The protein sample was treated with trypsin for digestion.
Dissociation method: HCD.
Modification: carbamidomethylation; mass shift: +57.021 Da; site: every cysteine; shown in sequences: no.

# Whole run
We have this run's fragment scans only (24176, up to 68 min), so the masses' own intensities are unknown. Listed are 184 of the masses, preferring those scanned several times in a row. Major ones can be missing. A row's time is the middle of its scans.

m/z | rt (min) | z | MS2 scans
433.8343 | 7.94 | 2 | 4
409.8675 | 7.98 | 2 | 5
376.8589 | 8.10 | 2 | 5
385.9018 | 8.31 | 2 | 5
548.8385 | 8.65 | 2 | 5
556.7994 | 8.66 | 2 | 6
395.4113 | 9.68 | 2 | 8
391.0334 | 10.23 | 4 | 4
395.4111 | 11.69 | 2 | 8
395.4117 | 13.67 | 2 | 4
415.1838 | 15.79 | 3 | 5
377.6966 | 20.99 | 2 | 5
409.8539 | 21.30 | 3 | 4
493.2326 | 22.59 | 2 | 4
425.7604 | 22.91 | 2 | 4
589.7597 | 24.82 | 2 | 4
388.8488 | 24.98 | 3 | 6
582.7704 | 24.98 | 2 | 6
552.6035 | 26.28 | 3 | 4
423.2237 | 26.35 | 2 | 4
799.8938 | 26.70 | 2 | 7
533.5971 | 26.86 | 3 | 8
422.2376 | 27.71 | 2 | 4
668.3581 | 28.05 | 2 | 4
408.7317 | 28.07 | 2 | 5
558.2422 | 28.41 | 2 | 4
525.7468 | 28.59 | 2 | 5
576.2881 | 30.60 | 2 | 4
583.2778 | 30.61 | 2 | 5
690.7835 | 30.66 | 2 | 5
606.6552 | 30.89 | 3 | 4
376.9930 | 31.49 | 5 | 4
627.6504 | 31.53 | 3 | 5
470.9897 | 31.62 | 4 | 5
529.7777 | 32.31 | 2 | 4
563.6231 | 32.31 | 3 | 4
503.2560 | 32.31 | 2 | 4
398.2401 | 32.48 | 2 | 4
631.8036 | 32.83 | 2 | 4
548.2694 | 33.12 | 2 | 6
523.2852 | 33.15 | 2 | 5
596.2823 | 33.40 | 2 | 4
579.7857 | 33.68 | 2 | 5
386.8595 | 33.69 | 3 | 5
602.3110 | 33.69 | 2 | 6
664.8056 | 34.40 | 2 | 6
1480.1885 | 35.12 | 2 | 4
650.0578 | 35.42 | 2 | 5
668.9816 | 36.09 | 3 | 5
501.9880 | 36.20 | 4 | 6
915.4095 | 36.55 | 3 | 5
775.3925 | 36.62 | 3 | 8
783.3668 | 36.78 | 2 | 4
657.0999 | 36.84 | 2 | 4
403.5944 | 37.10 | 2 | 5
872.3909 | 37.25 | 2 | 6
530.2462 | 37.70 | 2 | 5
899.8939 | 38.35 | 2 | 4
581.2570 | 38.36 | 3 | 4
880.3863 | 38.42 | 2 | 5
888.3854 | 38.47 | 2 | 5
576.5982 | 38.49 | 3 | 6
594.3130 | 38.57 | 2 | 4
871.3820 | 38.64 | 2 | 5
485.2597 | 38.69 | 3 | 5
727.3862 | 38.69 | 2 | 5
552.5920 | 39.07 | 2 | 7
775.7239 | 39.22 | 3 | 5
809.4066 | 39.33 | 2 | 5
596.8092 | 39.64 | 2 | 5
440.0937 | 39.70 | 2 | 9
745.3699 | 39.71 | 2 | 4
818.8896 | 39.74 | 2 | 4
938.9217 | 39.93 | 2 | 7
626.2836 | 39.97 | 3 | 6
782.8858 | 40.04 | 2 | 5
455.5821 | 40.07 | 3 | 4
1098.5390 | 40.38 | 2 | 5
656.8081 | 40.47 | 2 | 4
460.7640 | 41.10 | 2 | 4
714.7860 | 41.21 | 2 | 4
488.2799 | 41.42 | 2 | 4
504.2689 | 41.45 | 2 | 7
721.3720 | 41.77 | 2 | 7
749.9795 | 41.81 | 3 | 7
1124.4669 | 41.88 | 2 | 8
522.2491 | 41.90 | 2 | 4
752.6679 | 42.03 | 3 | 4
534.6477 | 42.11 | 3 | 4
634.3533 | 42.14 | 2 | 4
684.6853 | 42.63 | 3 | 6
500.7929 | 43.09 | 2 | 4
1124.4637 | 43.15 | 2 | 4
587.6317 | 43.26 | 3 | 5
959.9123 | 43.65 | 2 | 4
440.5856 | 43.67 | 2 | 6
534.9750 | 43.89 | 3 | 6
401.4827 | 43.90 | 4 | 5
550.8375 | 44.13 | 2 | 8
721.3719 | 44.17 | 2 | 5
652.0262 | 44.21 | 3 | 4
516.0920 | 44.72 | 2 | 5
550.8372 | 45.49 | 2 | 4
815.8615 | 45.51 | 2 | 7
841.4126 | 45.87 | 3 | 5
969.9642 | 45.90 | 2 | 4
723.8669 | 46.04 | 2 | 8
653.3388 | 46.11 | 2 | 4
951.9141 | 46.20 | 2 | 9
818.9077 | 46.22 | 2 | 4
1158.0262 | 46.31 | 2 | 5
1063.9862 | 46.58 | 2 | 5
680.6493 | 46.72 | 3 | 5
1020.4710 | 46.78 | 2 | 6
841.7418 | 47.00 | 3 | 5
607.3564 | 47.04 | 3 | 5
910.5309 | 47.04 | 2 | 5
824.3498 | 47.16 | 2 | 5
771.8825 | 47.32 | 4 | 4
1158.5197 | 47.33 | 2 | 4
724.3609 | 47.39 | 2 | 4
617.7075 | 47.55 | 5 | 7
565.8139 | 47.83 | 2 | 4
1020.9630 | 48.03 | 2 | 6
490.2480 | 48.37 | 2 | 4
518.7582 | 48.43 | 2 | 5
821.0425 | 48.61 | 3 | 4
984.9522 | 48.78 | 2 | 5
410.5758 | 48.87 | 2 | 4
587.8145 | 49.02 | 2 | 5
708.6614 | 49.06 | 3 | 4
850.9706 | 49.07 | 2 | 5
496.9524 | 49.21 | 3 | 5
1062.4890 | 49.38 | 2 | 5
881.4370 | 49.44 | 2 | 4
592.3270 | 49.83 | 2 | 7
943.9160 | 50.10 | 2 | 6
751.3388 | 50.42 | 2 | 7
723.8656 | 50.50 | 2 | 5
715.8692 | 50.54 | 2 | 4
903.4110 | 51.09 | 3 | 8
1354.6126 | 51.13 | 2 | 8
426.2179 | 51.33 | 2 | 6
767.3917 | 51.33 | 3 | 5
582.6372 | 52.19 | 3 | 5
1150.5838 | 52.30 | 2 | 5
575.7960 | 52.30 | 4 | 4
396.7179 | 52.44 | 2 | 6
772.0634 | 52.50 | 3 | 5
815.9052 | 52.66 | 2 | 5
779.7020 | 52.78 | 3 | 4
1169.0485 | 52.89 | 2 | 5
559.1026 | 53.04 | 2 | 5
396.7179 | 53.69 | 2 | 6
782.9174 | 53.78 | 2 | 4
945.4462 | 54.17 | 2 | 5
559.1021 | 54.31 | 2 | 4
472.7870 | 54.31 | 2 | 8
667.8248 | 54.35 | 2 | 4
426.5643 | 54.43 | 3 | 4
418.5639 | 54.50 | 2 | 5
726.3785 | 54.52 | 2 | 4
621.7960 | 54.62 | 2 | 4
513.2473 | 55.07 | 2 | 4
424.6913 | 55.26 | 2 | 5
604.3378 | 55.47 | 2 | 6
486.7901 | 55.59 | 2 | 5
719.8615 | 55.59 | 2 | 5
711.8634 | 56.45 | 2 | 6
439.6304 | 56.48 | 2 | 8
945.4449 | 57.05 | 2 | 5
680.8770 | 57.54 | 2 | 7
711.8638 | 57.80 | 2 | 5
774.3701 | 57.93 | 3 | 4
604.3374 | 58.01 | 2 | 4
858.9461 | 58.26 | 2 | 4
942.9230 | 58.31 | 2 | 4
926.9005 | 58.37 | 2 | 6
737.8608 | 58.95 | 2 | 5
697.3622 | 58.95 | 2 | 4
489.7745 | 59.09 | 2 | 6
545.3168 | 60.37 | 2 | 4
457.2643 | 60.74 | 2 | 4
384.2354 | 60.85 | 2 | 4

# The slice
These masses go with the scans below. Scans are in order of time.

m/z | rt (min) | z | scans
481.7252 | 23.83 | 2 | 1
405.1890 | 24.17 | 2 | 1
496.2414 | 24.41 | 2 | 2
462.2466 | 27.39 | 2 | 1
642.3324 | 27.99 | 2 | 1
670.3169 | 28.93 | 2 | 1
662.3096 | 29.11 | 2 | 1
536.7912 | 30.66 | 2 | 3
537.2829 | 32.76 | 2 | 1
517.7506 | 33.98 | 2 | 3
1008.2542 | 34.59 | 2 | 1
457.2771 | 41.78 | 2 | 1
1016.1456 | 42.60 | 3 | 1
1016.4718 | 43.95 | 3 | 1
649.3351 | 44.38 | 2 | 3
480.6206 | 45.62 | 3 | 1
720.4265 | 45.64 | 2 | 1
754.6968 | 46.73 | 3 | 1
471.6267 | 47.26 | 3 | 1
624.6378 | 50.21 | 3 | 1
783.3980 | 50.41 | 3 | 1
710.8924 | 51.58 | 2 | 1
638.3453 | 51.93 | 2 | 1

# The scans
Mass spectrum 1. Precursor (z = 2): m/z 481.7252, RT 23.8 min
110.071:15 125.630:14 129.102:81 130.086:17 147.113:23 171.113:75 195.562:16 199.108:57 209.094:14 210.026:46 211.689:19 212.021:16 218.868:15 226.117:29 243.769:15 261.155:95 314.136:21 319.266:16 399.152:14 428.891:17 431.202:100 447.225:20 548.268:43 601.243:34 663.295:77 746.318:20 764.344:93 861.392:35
ID: TPTDTADNK
Match confidence: confident
Other contenders: none in contention
Fragment matches:
- y1-18, 129.102
- y1-17, 130.086
- y1, 147.113
- a2, 171.113
- b2, 199.108
- y2, 261.155
- int PTD, 314.136
- y8^2, 431.202
- y4, 447.225
- y5, 548.268
- y6, 663.295
- y7, 764.344
- y8, 861.392

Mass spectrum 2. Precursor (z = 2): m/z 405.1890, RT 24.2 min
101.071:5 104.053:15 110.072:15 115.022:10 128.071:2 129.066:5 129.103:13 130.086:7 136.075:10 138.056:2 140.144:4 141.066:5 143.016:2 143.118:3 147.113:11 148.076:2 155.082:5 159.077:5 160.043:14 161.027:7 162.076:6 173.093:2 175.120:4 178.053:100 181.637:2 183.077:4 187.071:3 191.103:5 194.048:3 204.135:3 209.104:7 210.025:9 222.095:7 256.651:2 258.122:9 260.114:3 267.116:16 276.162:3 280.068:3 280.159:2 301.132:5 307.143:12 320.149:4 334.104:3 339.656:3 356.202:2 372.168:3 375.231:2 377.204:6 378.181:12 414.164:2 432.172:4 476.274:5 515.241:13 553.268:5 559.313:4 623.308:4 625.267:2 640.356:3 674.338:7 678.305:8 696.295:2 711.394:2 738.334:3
ID: ADM[Oxidation]VTEK
Match confidence: probable
Other contenders: none in contention
Fragment matches:
- imm(M), 104.053
- y1-18, 129.103
- y1-17, 130.086
- y1, 147.113
- a2, 159.077
- b2, 187.071
- b3, 334.104
- y3, 377.204
- y4, 476.274
- y5-64, 559.313
- y5, 623.308
- y6-64, 674.338
- y6, 738.334

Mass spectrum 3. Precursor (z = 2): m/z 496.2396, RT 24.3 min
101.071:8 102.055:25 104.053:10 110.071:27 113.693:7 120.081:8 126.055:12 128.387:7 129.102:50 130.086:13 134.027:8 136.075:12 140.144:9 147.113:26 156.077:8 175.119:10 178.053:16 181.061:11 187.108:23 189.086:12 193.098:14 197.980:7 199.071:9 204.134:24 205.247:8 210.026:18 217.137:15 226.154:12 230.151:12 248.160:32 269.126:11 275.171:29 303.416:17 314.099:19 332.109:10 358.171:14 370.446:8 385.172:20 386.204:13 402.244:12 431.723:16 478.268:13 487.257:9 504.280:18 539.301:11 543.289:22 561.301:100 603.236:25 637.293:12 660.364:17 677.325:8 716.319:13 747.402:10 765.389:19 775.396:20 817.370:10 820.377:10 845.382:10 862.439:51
ID: ESDVGTQAGK
Match confidence: confident
Other contenders: none in contention
Fragment matches:
- imm(Q), 101.071
- a1, 102.055
- y1-18, 129.102
- y1-17, 130.086
- y1, 147.113
- y2-17, 187.108
- a2, 189.086
- b2-18, 199.071
- y2, 204.134
- y3, 275.171
- b3-18, 314.099
- b3, 332.109
- int GTQA, 358.171
- y4-17, 386.204
- y9^2, 431.723
- y5-17, 487.257
- y5, 504.280
- y6-18, 543.289
- y6, 561.301
- y7, 660.364
- y8, 775.396
- y9, 862.439

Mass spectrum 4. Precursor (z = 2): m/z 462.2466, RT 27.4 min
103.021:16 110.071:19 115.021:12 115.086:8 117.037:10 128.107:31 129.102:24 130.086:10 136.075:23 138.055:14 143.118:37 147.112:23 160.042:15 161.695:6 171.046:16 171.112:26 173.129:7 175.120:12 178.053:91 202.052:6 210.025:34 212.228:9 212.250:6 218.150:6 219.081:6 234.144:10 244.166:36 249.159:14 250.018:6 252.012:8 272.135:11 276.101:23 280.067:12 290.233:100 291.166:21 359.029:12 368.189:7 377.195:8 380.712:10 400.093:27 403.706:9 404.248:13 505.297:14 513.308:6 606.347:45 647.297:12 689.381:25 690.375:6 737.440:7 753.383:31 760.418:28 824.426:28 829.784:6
ID: VAM[Oxidation]TTLGSK
Match confidence: confident
Other contenders: none in contention
Fragment matches:
- y1-18, 129.102
- y1-17, 130.086
- a2, 143.118
- y1, 147.112
- b2, 171.112
- y2, 234.144
- y3, 291.166
- y7-18^2, 368.189
- y7^2, 377.195
- y8-18^2, 403.706
- y4, 404.248
- y5, 505.297
- y6, 606.347
- y7-64, 689.381
- y7, 753.383
- y8-64, 760.418
- y8, 824.426

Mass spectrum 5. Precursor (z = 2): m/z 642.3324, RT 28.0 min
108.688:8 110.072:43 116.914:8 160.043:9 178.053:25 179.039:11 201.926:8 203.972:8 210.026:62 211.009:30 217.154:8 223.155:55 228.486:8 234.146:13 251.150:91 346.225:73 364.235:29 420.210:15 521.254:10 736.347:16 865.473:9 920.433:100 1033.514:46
ID: HLIPSSQTGESK
Match confidence: confident
Other contenders: none in contention
Fragment matches:
- imm(H), 110.072
- a2, 223.155
- y2, 234.146
- b2, 251.150
- b3-18, 346.225
- b3, 364.235
- y4, 420.210
- y5, 521.254
- y7, 736.347
- y9, 920.433
- y10, 1033.514

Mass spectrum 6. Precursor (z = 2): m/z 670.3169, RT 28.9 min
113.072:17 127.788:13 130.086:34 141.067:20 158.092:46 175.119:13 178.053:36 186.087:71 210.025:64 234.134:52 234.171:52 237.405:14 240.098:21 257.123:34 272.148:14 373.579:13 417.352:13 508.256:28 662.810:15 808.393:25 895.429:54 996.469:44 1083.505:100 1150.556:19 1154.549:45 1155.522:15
ID: NAASTSSNVTMTR
Match confidence: confident
Other contenders: none in contention
Fragment matches:
- a2, 158.092
- y1, 175.119
- b2, 186.087
- b3-17, 240.098
- b3, 257.123
- y4, 508.256
- y7, 808.393
- y8, 895.429
- y9, 996.469
- y10, 1083.505
- y11, 1154.549

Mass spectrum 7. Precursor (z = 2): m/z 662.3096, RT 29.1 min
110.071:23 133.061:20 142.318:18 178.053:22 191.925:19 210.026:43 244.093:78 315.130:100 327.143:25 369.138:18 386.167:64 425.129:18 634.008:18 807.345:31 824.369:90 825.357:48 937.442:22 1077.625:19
ID: DQAALPANNTHNG via the M+1 peak
Match confidence: probable
Other contenders: none in contention
Fragment matches:
- imm(H), 110.071
- b2, 244.093
- b3, 315.130
- y3, 327.143
- b4-17, 369.138
- b4, 386.167
- y8-17, 807.345
- y8, 824.369
- y9, 937.442

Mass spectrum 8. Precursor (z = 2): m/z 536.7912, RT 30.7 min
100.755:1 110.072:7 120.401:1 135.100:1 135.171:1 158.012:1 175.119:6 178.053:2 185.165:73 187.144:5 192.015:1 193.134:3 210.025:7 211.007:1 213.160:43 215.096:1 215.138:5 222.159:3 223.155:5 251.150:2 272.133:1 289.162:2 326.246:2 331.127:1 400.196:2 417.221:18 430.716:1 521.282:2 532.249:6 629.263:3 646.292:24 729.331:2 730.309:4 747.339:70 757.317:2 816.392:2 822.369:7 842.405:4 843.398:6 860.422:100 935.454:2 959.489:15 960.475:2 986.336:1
ID: IVITNDQNR
Match confidence: confident
Other contenders: none in contention
Fragment matches:
- y1, 175.119
- a2, 185.165
- int IT-28, 187.144
- b2, 213.160
- int IT, 215.138
- y2-17, 272.133
- y2, 289.162
- b3, 326.246
- int TND, 331.127
- y3-17, 400.196
- y3, 417.221
- y7^2, 430.716
- y4, 532.249
- y5-17, 629.263
- y5, 646.292
- y6-18, 729.331
- y6-17, 730.309
- y6, 747.339
- y7-18, 842.405
- y7-17, 843.398
- y7, 860.422
- y8, 959.489

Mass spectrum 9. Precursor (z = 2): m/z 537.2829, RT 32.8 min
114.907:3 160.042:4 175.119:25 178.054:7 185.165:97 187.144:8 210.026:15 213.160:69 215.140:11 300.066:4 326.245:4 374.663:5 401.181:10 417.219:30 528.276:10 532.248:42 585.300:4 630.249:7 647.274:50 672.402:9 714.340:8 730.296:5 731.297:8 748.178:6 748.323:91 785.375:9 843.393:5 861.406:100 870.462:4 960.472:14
Relative to scan 8, the neutral mass is about 0.98 Da heavier. The peaks in common include that scan's b2, b3, y1, y3 and y4. Moved by the same mass: that scan's y5 to 647.274, y6 to 748.323, y7 to 861.406, y8 to 960.472.
ID: IVITN[Deamidated]DQNR
Match confidence: probable
Other contenders: none in contention
Fragment matches:
- y1, 175.119
- a2, 185.165
- int IT-28, 187.144
- b2, 213.160
- int IT, 215.140
- b3, 326.245
- y6^2, 374.663
- y3, 417.219
- p-18^2, 528.276
- y4, 532.248
- y5-17, 630.249
- y5, 647.274
- y6-17, 731.297
- y6, 748.323
- y7-18, 843.393
- y7, 861.406
- y8, 960.472

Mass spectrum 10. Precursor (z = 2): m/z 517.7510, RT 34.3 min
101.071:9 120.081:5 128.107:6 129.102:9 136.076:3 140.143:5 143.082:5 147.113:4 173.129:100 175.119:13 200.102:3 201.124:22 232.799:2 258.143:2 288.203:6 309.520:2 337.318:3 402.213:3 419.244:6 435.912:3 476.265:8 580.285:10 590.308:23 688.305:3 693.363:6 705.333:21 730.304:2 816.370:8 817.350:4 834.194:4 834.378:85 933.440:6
ID: TVEDNGMLR
Match confidence: confident
Other contenders: none in contention
Fragment matches:
- a2, 173.129
- y1, 175.119
- b2, 201.124
- y2, 288.203
- y3-17, 402.213
- y3, 419.244
- y4, 476.265
- y5, 590.308
- y6-17, 688.305
- y6, 705.333
- y7-18, 816.370
- y7-17, 817.350
- y7, 834.378
- y8, 933.440

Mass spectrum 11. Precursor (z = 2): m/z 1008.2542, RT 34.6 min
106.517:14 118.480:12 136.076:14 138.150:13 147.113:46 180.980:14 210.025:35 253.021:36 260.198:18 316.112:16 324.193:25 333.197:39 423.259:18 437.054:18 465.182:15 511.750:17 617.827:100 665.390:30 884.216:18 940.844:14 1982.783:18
ID: no peptide assigned

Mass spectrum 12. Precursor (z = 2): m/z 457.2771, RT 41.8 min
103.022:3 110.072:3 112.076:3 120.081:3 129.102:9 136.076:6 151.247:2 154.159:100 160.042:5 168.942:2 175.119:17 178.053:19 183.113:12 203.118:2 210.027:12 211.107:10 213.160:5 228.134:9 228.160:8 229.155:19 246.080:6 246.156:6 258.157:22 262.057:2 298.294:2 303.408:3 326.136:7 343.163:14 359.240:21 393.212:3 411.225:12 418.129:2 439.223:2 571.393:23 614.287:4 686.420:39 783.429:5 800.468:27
ID: LNDLVLAR
Match confidence: confident
Other contenders: none in contention
Fragment matches:
- y1, 175.119
- b2-17, 211.107
- b2, 228.134
- y2, 246.156
- b3-17, 326.136
- b3, 343.163
- y3, 359.240
- b4-17, 439.223
- y5, 571.393
- y6, 686.420
- y7, 800.468

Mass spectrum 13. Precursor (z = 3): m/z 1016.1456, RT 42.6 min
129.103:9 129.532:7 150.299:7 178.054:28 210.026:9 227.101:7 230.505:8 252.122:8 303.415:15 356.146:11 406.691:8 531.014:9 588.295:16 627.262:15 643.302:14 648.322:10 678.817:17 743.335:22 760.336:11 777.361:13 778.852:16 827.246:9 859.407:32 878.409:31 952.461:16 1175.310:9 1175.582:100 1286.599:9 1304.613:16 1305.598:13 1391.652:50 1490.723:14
ID: TNGETEKVPEEAAEAVSEPTVTETAEEAK
Match confidence: probable
Other contenders: none in contention
Fragment matches:
- y1-18, 129.103
- int PE, 227.101
- int PEE, 356.146
- y11^2, 588.295
- int PEEAAE, 627.262
- b12^2, 643.302
- y6, 648.322
- b13^2, 678.817
- b14^2, 743.335
- b7, 760.336
- y7, 777.361
- b15^2, 778.852
- b8, 859.407
- y8, 878.409
- y11, 1175.582
- y12-18, 1286.599
- y12, 1304.613
- y13, 1391.652
- y14, 1490.723

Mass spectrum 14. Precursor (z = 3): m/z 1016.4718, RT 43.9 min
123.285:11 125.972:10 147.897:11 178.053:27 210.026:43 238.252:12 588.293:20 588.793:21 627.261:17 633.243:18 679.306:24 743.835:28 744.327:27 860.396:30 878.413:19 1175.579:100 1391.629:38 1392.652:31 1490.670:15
Against scan 13, the neutral mass is about 0.98 Da heavier. Recurring here: that scan's y8, y11, y11^2 and y13. Moved by the same mass, divided by the ion's charge: scan 13's b8 to 860.396, b13^2 to 679.306, b14^2 to 743.835.
ID: TN[Deamidated]GETEKVPEEAAEAVSEPTVTETAEEAK
Match confidence: likely
Other contenders: none in contention
Fragment matches:
- y11^2, 588.293
- y11^2 iso1, 588.793
- int PEEAAE, 627.261
- b6, 633.243
- b13^2, 679.306
- b14^2, 743.835
- b8, 860.396
- y8, 878.413
- y11, 1175.579
- y13, 1391.629

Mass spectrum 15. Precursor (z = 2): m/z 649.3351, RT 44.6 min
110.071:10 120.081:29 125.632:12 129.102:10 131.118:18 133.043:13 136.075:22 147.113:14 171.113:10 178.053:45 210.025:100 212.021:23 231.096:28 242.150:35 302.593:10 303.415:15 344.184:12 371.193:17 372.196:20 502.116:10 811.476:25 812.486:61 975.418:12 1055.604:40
ID: no confident match

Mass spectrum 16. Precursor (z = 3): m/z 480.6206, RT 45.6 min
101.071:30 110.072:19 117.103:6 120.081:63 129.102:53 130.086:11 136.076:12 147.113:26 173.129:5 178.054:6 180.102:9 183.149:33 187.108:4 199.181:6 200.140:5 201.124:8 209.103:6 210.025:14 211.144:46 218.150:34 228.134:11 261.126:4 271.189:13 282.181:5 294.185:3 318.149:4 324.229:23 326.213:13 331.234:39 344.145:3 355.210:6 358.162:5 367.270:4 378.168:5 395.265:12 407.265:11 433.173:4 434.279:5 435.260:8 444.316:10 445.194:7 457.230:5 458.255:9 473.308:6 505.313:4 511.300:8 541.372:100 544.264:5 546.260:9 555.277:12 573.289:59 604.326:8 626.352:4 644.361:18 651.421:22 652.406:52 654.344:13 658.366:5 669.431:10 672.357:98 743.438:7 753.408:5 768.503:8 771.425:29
ID: KSLEDVVQPIIAK
Match confidence: confident
Other contenders: none in contention
Fragment matches:
- imm(Q), 101.071
- y1-18, 129.102
- y1-17, 130.086
- y1, 147.113
- int PI-28, 183.149
- y2-18, 200.140
- y2-17, 201.124
- int PI, 211.144
- y2, 218.150
- int VQ, 228.134
- y5^2, 271.189
- int PII, 324.229
- y3, 331.234
- int EDV, 344.145
- int LED, 358.162
- int PIIA, 395.265
- y4, 444.316
- int SLED, 445.194
- int LEDV, 457.230
- y5, 541.372
- b5-18, 555.277
- b5, 573.289
- a6, 644.361
- y6-17, 652.406
- b6-18, 654.344
- y6, 669.431
- b6, 672.357
- b7-18, 753.408
- y7, 768.503
- b7, 771.425

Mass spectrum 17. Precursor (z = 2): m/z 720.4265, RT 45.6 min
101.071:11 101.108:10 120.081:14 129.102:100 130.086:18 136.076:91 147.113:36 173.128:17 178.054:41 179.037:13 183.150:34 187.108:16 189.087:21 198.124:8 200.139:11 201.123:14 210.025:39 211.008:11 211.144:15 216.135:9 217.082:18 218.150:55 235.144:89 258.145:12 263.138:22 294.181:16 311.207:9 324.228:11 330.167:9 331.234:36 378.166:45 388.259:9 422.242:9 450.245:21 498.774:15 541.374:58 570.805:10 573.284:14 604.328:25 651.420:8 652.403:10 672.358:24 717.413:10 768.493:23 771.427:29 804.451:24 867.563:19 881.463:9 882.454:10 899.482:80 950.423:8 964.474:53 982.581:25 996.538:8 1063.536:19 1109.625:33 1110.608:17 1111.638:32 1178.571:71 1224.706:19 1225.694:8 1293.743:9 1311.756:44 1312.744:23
The same neutral mass as scan 16, in a different charge state and at about the same time. Recurring here: that scan's b5, b6, b7, y1, y2, y3, y5 and y7.
ID: KSLEDVVQPIIAK
Match confidence: confident
Other contenders: none in contention
Fragment matches:
- imm(Q), 101.071
- a1, 101.108
- y1-18, 129.102
- y1-17, 130.086
- y1, 147.113
- int PI-28, 183.150
- b2-18, 198.124
- y2-18, 200.139
- y2-17, 201.123
- int PI, 211.144
- b2, 216.135
- y2, 218.150
- b3-18, 311.207
- int PII, 324.228
- int SLE, 330.167
- y3, 331.234
- b8^2, 450.245
- b9^2, 498.774
- y5, 541.374
- b5, 573.284
- y6-17, 652.403
- b6, 672.358
- y7, 768.493
- b7, 771.427
- y8, 867.563
- b8-18, 881.463
- b8-17, 882.454
- b8, 899.482
- y9, 982.581
- b9, 996.538
- b10, 1109.625
- y10, 1111.638
- y11, 1224.706
- b12, 1293.743
- y12, 1311.756
Likely interfering peptide: YVDVCSISELQK/2 at m/z 720.86, with b2 263.138, b3 378.166, y3 388.259, y5 604.328, y6 717.413, y7 804.451, y8 964.474, y10 1178.571

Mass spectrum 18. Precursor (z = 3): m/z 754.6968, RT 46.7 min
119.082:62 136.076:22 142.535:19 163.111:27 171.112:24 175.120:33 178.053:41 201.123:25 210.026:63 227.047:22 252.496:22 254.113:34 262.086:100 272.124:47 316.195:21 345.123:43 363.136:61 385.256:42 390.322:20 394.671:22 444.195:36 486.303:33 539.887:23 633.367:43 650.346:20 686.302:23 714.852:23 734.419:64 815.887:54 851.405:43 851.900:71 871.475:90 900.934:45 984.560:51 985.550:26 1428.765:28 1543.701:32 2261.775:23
ID: TCTVVASDEDAELHTFTPLR
Match confidence: confident
Other contenders: none in contention
Fragment matches:
- int VA, 171.112
- y1, 175.120
- int TV, 201.123
- b2, 262.086
- b3-18, 345.123
- b3, 363.136
- y3, 385.256
- b4-18, 444.195
- y4, 486.303
- y5, 633.367
- y11^2, 650.346
- y12^2, 714.852
- y6, 734.419
- y14^2, 815.887
- y15^2, 851.405
- y15^2 iso1, 851.900
- y7, 871.475
- y16^2, 900.934
- y8, 984.560

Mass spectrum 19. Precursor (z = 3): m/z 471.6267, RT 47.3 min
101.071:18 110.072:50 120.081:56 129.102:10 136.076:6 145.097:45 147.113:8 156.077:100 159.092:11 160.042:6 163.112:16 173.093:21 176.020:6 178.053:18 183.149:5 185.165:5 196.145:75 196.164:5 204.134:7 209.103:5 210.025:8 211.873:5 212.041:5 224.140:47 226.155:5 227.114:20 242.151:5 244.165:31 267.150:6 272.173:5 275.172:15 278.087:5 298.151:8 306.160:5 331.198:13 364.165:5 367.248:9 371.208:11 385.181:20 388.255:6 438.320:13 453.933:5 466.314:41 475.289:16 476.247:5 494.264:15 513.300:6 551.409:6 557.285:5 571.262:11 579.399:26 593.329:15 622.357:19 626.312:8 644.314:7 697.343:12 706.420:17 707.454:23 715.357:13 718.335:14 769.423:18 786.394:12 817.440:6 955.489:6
ID: RPLVLQLVYSPK
Match confidence: confident
Other contenders: none in contention
Fragment matches:
- imm(Q), 101.071
- y1-18, 129.102
- imm(Y), 136.076
- y1, 147.113
- y2-18, 226.155
- y2, 244.165
- y3, 331.198
- b3, 367.248
- a4, 438.320
- b4, 466.314
- y4-18, 476.247
- y4, 494.264
- b5, 579.399
- y5, 593.329
- y6, 706.420
- b6, 707.454
- y7-17, 817.440

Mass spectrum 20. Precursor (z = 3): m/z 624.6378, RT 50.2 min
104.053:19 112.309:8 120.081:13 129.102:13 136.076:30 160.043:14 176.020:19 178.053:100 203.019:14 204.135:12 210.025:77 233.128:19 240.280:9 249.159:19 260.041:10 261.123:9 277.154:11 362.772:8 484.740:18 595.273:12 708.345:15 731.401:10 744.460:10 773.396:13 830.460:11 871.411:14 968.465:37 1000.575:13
ID: KNTPFGQMPYIEFDGK
Match confidence: probable
Other contenders: none in contention
Fragment matches:
- imm(M), 104.053
- imm(F), 120.081
- y1-18, 129.102
- imm(Y), 136.076
- y2, 204.135
- y8^2, 484.740
- y5, 595.273
- y6, 708.345
- b7, 773.396
- y7, 871.411
- y8, 968.465

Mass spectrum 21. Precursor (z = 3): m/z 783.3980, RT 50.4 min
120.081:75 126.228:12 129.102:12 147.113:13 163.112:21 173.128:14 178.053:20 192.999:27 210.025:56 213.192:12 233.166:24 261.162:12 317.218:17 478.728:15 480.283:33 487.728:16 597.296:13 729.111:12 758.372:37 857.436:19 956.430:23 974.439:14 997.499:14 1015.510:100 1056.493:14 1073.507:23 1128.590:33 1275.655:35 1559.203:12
ID: EGSNKVGTNSVFLGTVYDYGIK
Match confidence: probable
Other contenders: none in contention
Fragment matches:
- imm(F), 120.081
- y1-18, 129.102
- y1, 147.113
- y3, 317.218
- b10-18^2, 478.728
- y4, 480.283
- b10^2, 487.728
- b6-18, 597.296
- y6, 758.372
- y7, 857.436
- b10-18, 956.430
- b10, 974.439
- y9-18, 997.499
- y9, 1015.510
- b11-17, 1056.493
- b11, 1073.507
- y10, 1128.590
- y11, 1275.655

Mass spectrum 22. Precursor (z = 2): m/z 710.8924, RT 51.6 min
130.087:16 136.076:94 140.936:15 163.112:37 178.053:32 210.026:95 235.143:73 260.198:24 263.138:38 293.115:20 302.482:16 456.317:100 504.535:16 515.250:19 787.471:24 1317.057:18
ID: VYEELM[Oxidation]AIPVIK
Match confidence: likely
Other contenders: none in contention
Fragment matches:
- y1-17, 130.087
- imm(Y), 136.076
- a2, 235.143
- y2, 260.198
- b2, 263.138
- int YE, 293.115
- y4, 456.317
- y7, 787.471

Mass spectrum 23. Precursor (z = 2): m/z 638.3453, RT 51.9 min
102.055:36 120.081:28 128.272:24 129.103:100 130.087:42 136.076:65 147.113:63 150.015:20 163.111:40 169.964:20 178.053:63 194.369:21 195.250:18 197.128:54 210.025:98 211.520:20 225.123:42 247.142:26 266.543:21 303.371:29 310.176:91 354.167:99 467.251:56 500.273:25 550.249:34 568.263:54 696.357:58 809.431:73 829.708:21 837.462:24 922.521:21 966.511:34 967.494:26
ID: [Gln->pyro-Glu]-QLELLKEEYK
Match confidence: confident
Other contenders: none in contention
Fragment matches:
- imm(E), 102.055
- y1-18, 129.103
- y1-17, 130.087
- imm(Y), 136.076
- y1, 147.113
- a2, 197.128
- b2, 225.123
- y2, 310.176
- b3, 354.167
- b4, 467.251
- int LKEE, 500.273
- y4-18, 550.249
- y4, 568.263
- y5, 696.357
- y6, 809.431
- b7, 837.462
- y7, 922.521
- b8, 966.511

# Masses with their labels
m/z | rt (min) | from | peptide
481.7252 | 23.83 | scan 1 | TPTDTADNK
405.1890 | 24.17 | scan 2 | ADM[Oxidation]VTEK
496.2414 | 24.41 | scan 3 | ESDVGTQAGK
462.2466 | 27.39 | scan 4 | VAM[Oxidation]TTLGSK
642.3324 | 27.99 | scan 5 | HLIPSSQTGESK
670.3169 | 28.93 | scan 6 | NAASTSSNVTMTR
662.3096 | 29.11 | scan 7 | DQAALPANNTHNG via the M+1 peak
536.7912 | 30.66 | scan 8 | IVITNDQNR
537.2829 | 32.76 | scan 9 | IVITN[Deamidated]DQNR
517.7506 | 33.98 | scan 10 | TVEDNGMLR
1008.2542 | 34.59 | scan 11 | not assigned
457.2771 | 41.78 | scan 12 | LNDLVLAR
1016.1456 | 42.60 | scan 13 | TNGETEKVPEEAAEAVSEPTVTETAEEAK
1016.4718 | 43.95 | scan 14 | TN[Deamidated]GETEKVPEEAAEAVSEPTVTETAEEAK (uncertain)
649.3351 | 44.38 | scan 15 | not assigned
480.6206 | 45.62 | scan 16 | KSLEDVVQPIIAK
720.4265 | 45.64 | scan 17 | KSLEDVVQPIIAK
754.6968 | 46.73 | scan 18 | TCTVVASDEDAELHTFTPLR
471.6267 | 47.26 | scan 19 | RPLVLQLVYSPK
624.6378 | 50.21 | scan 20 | KNTPFGQMPYIEFDGK
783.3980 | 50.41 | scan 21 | EGSNKVGTNSVFLGTVYDYGIK
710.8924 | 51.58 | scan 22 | VYEELM[Oxidation]AIPVIK (uncertain)
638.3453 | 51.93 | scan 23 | [Gln->pyro-Glu]-QLELLKEEYK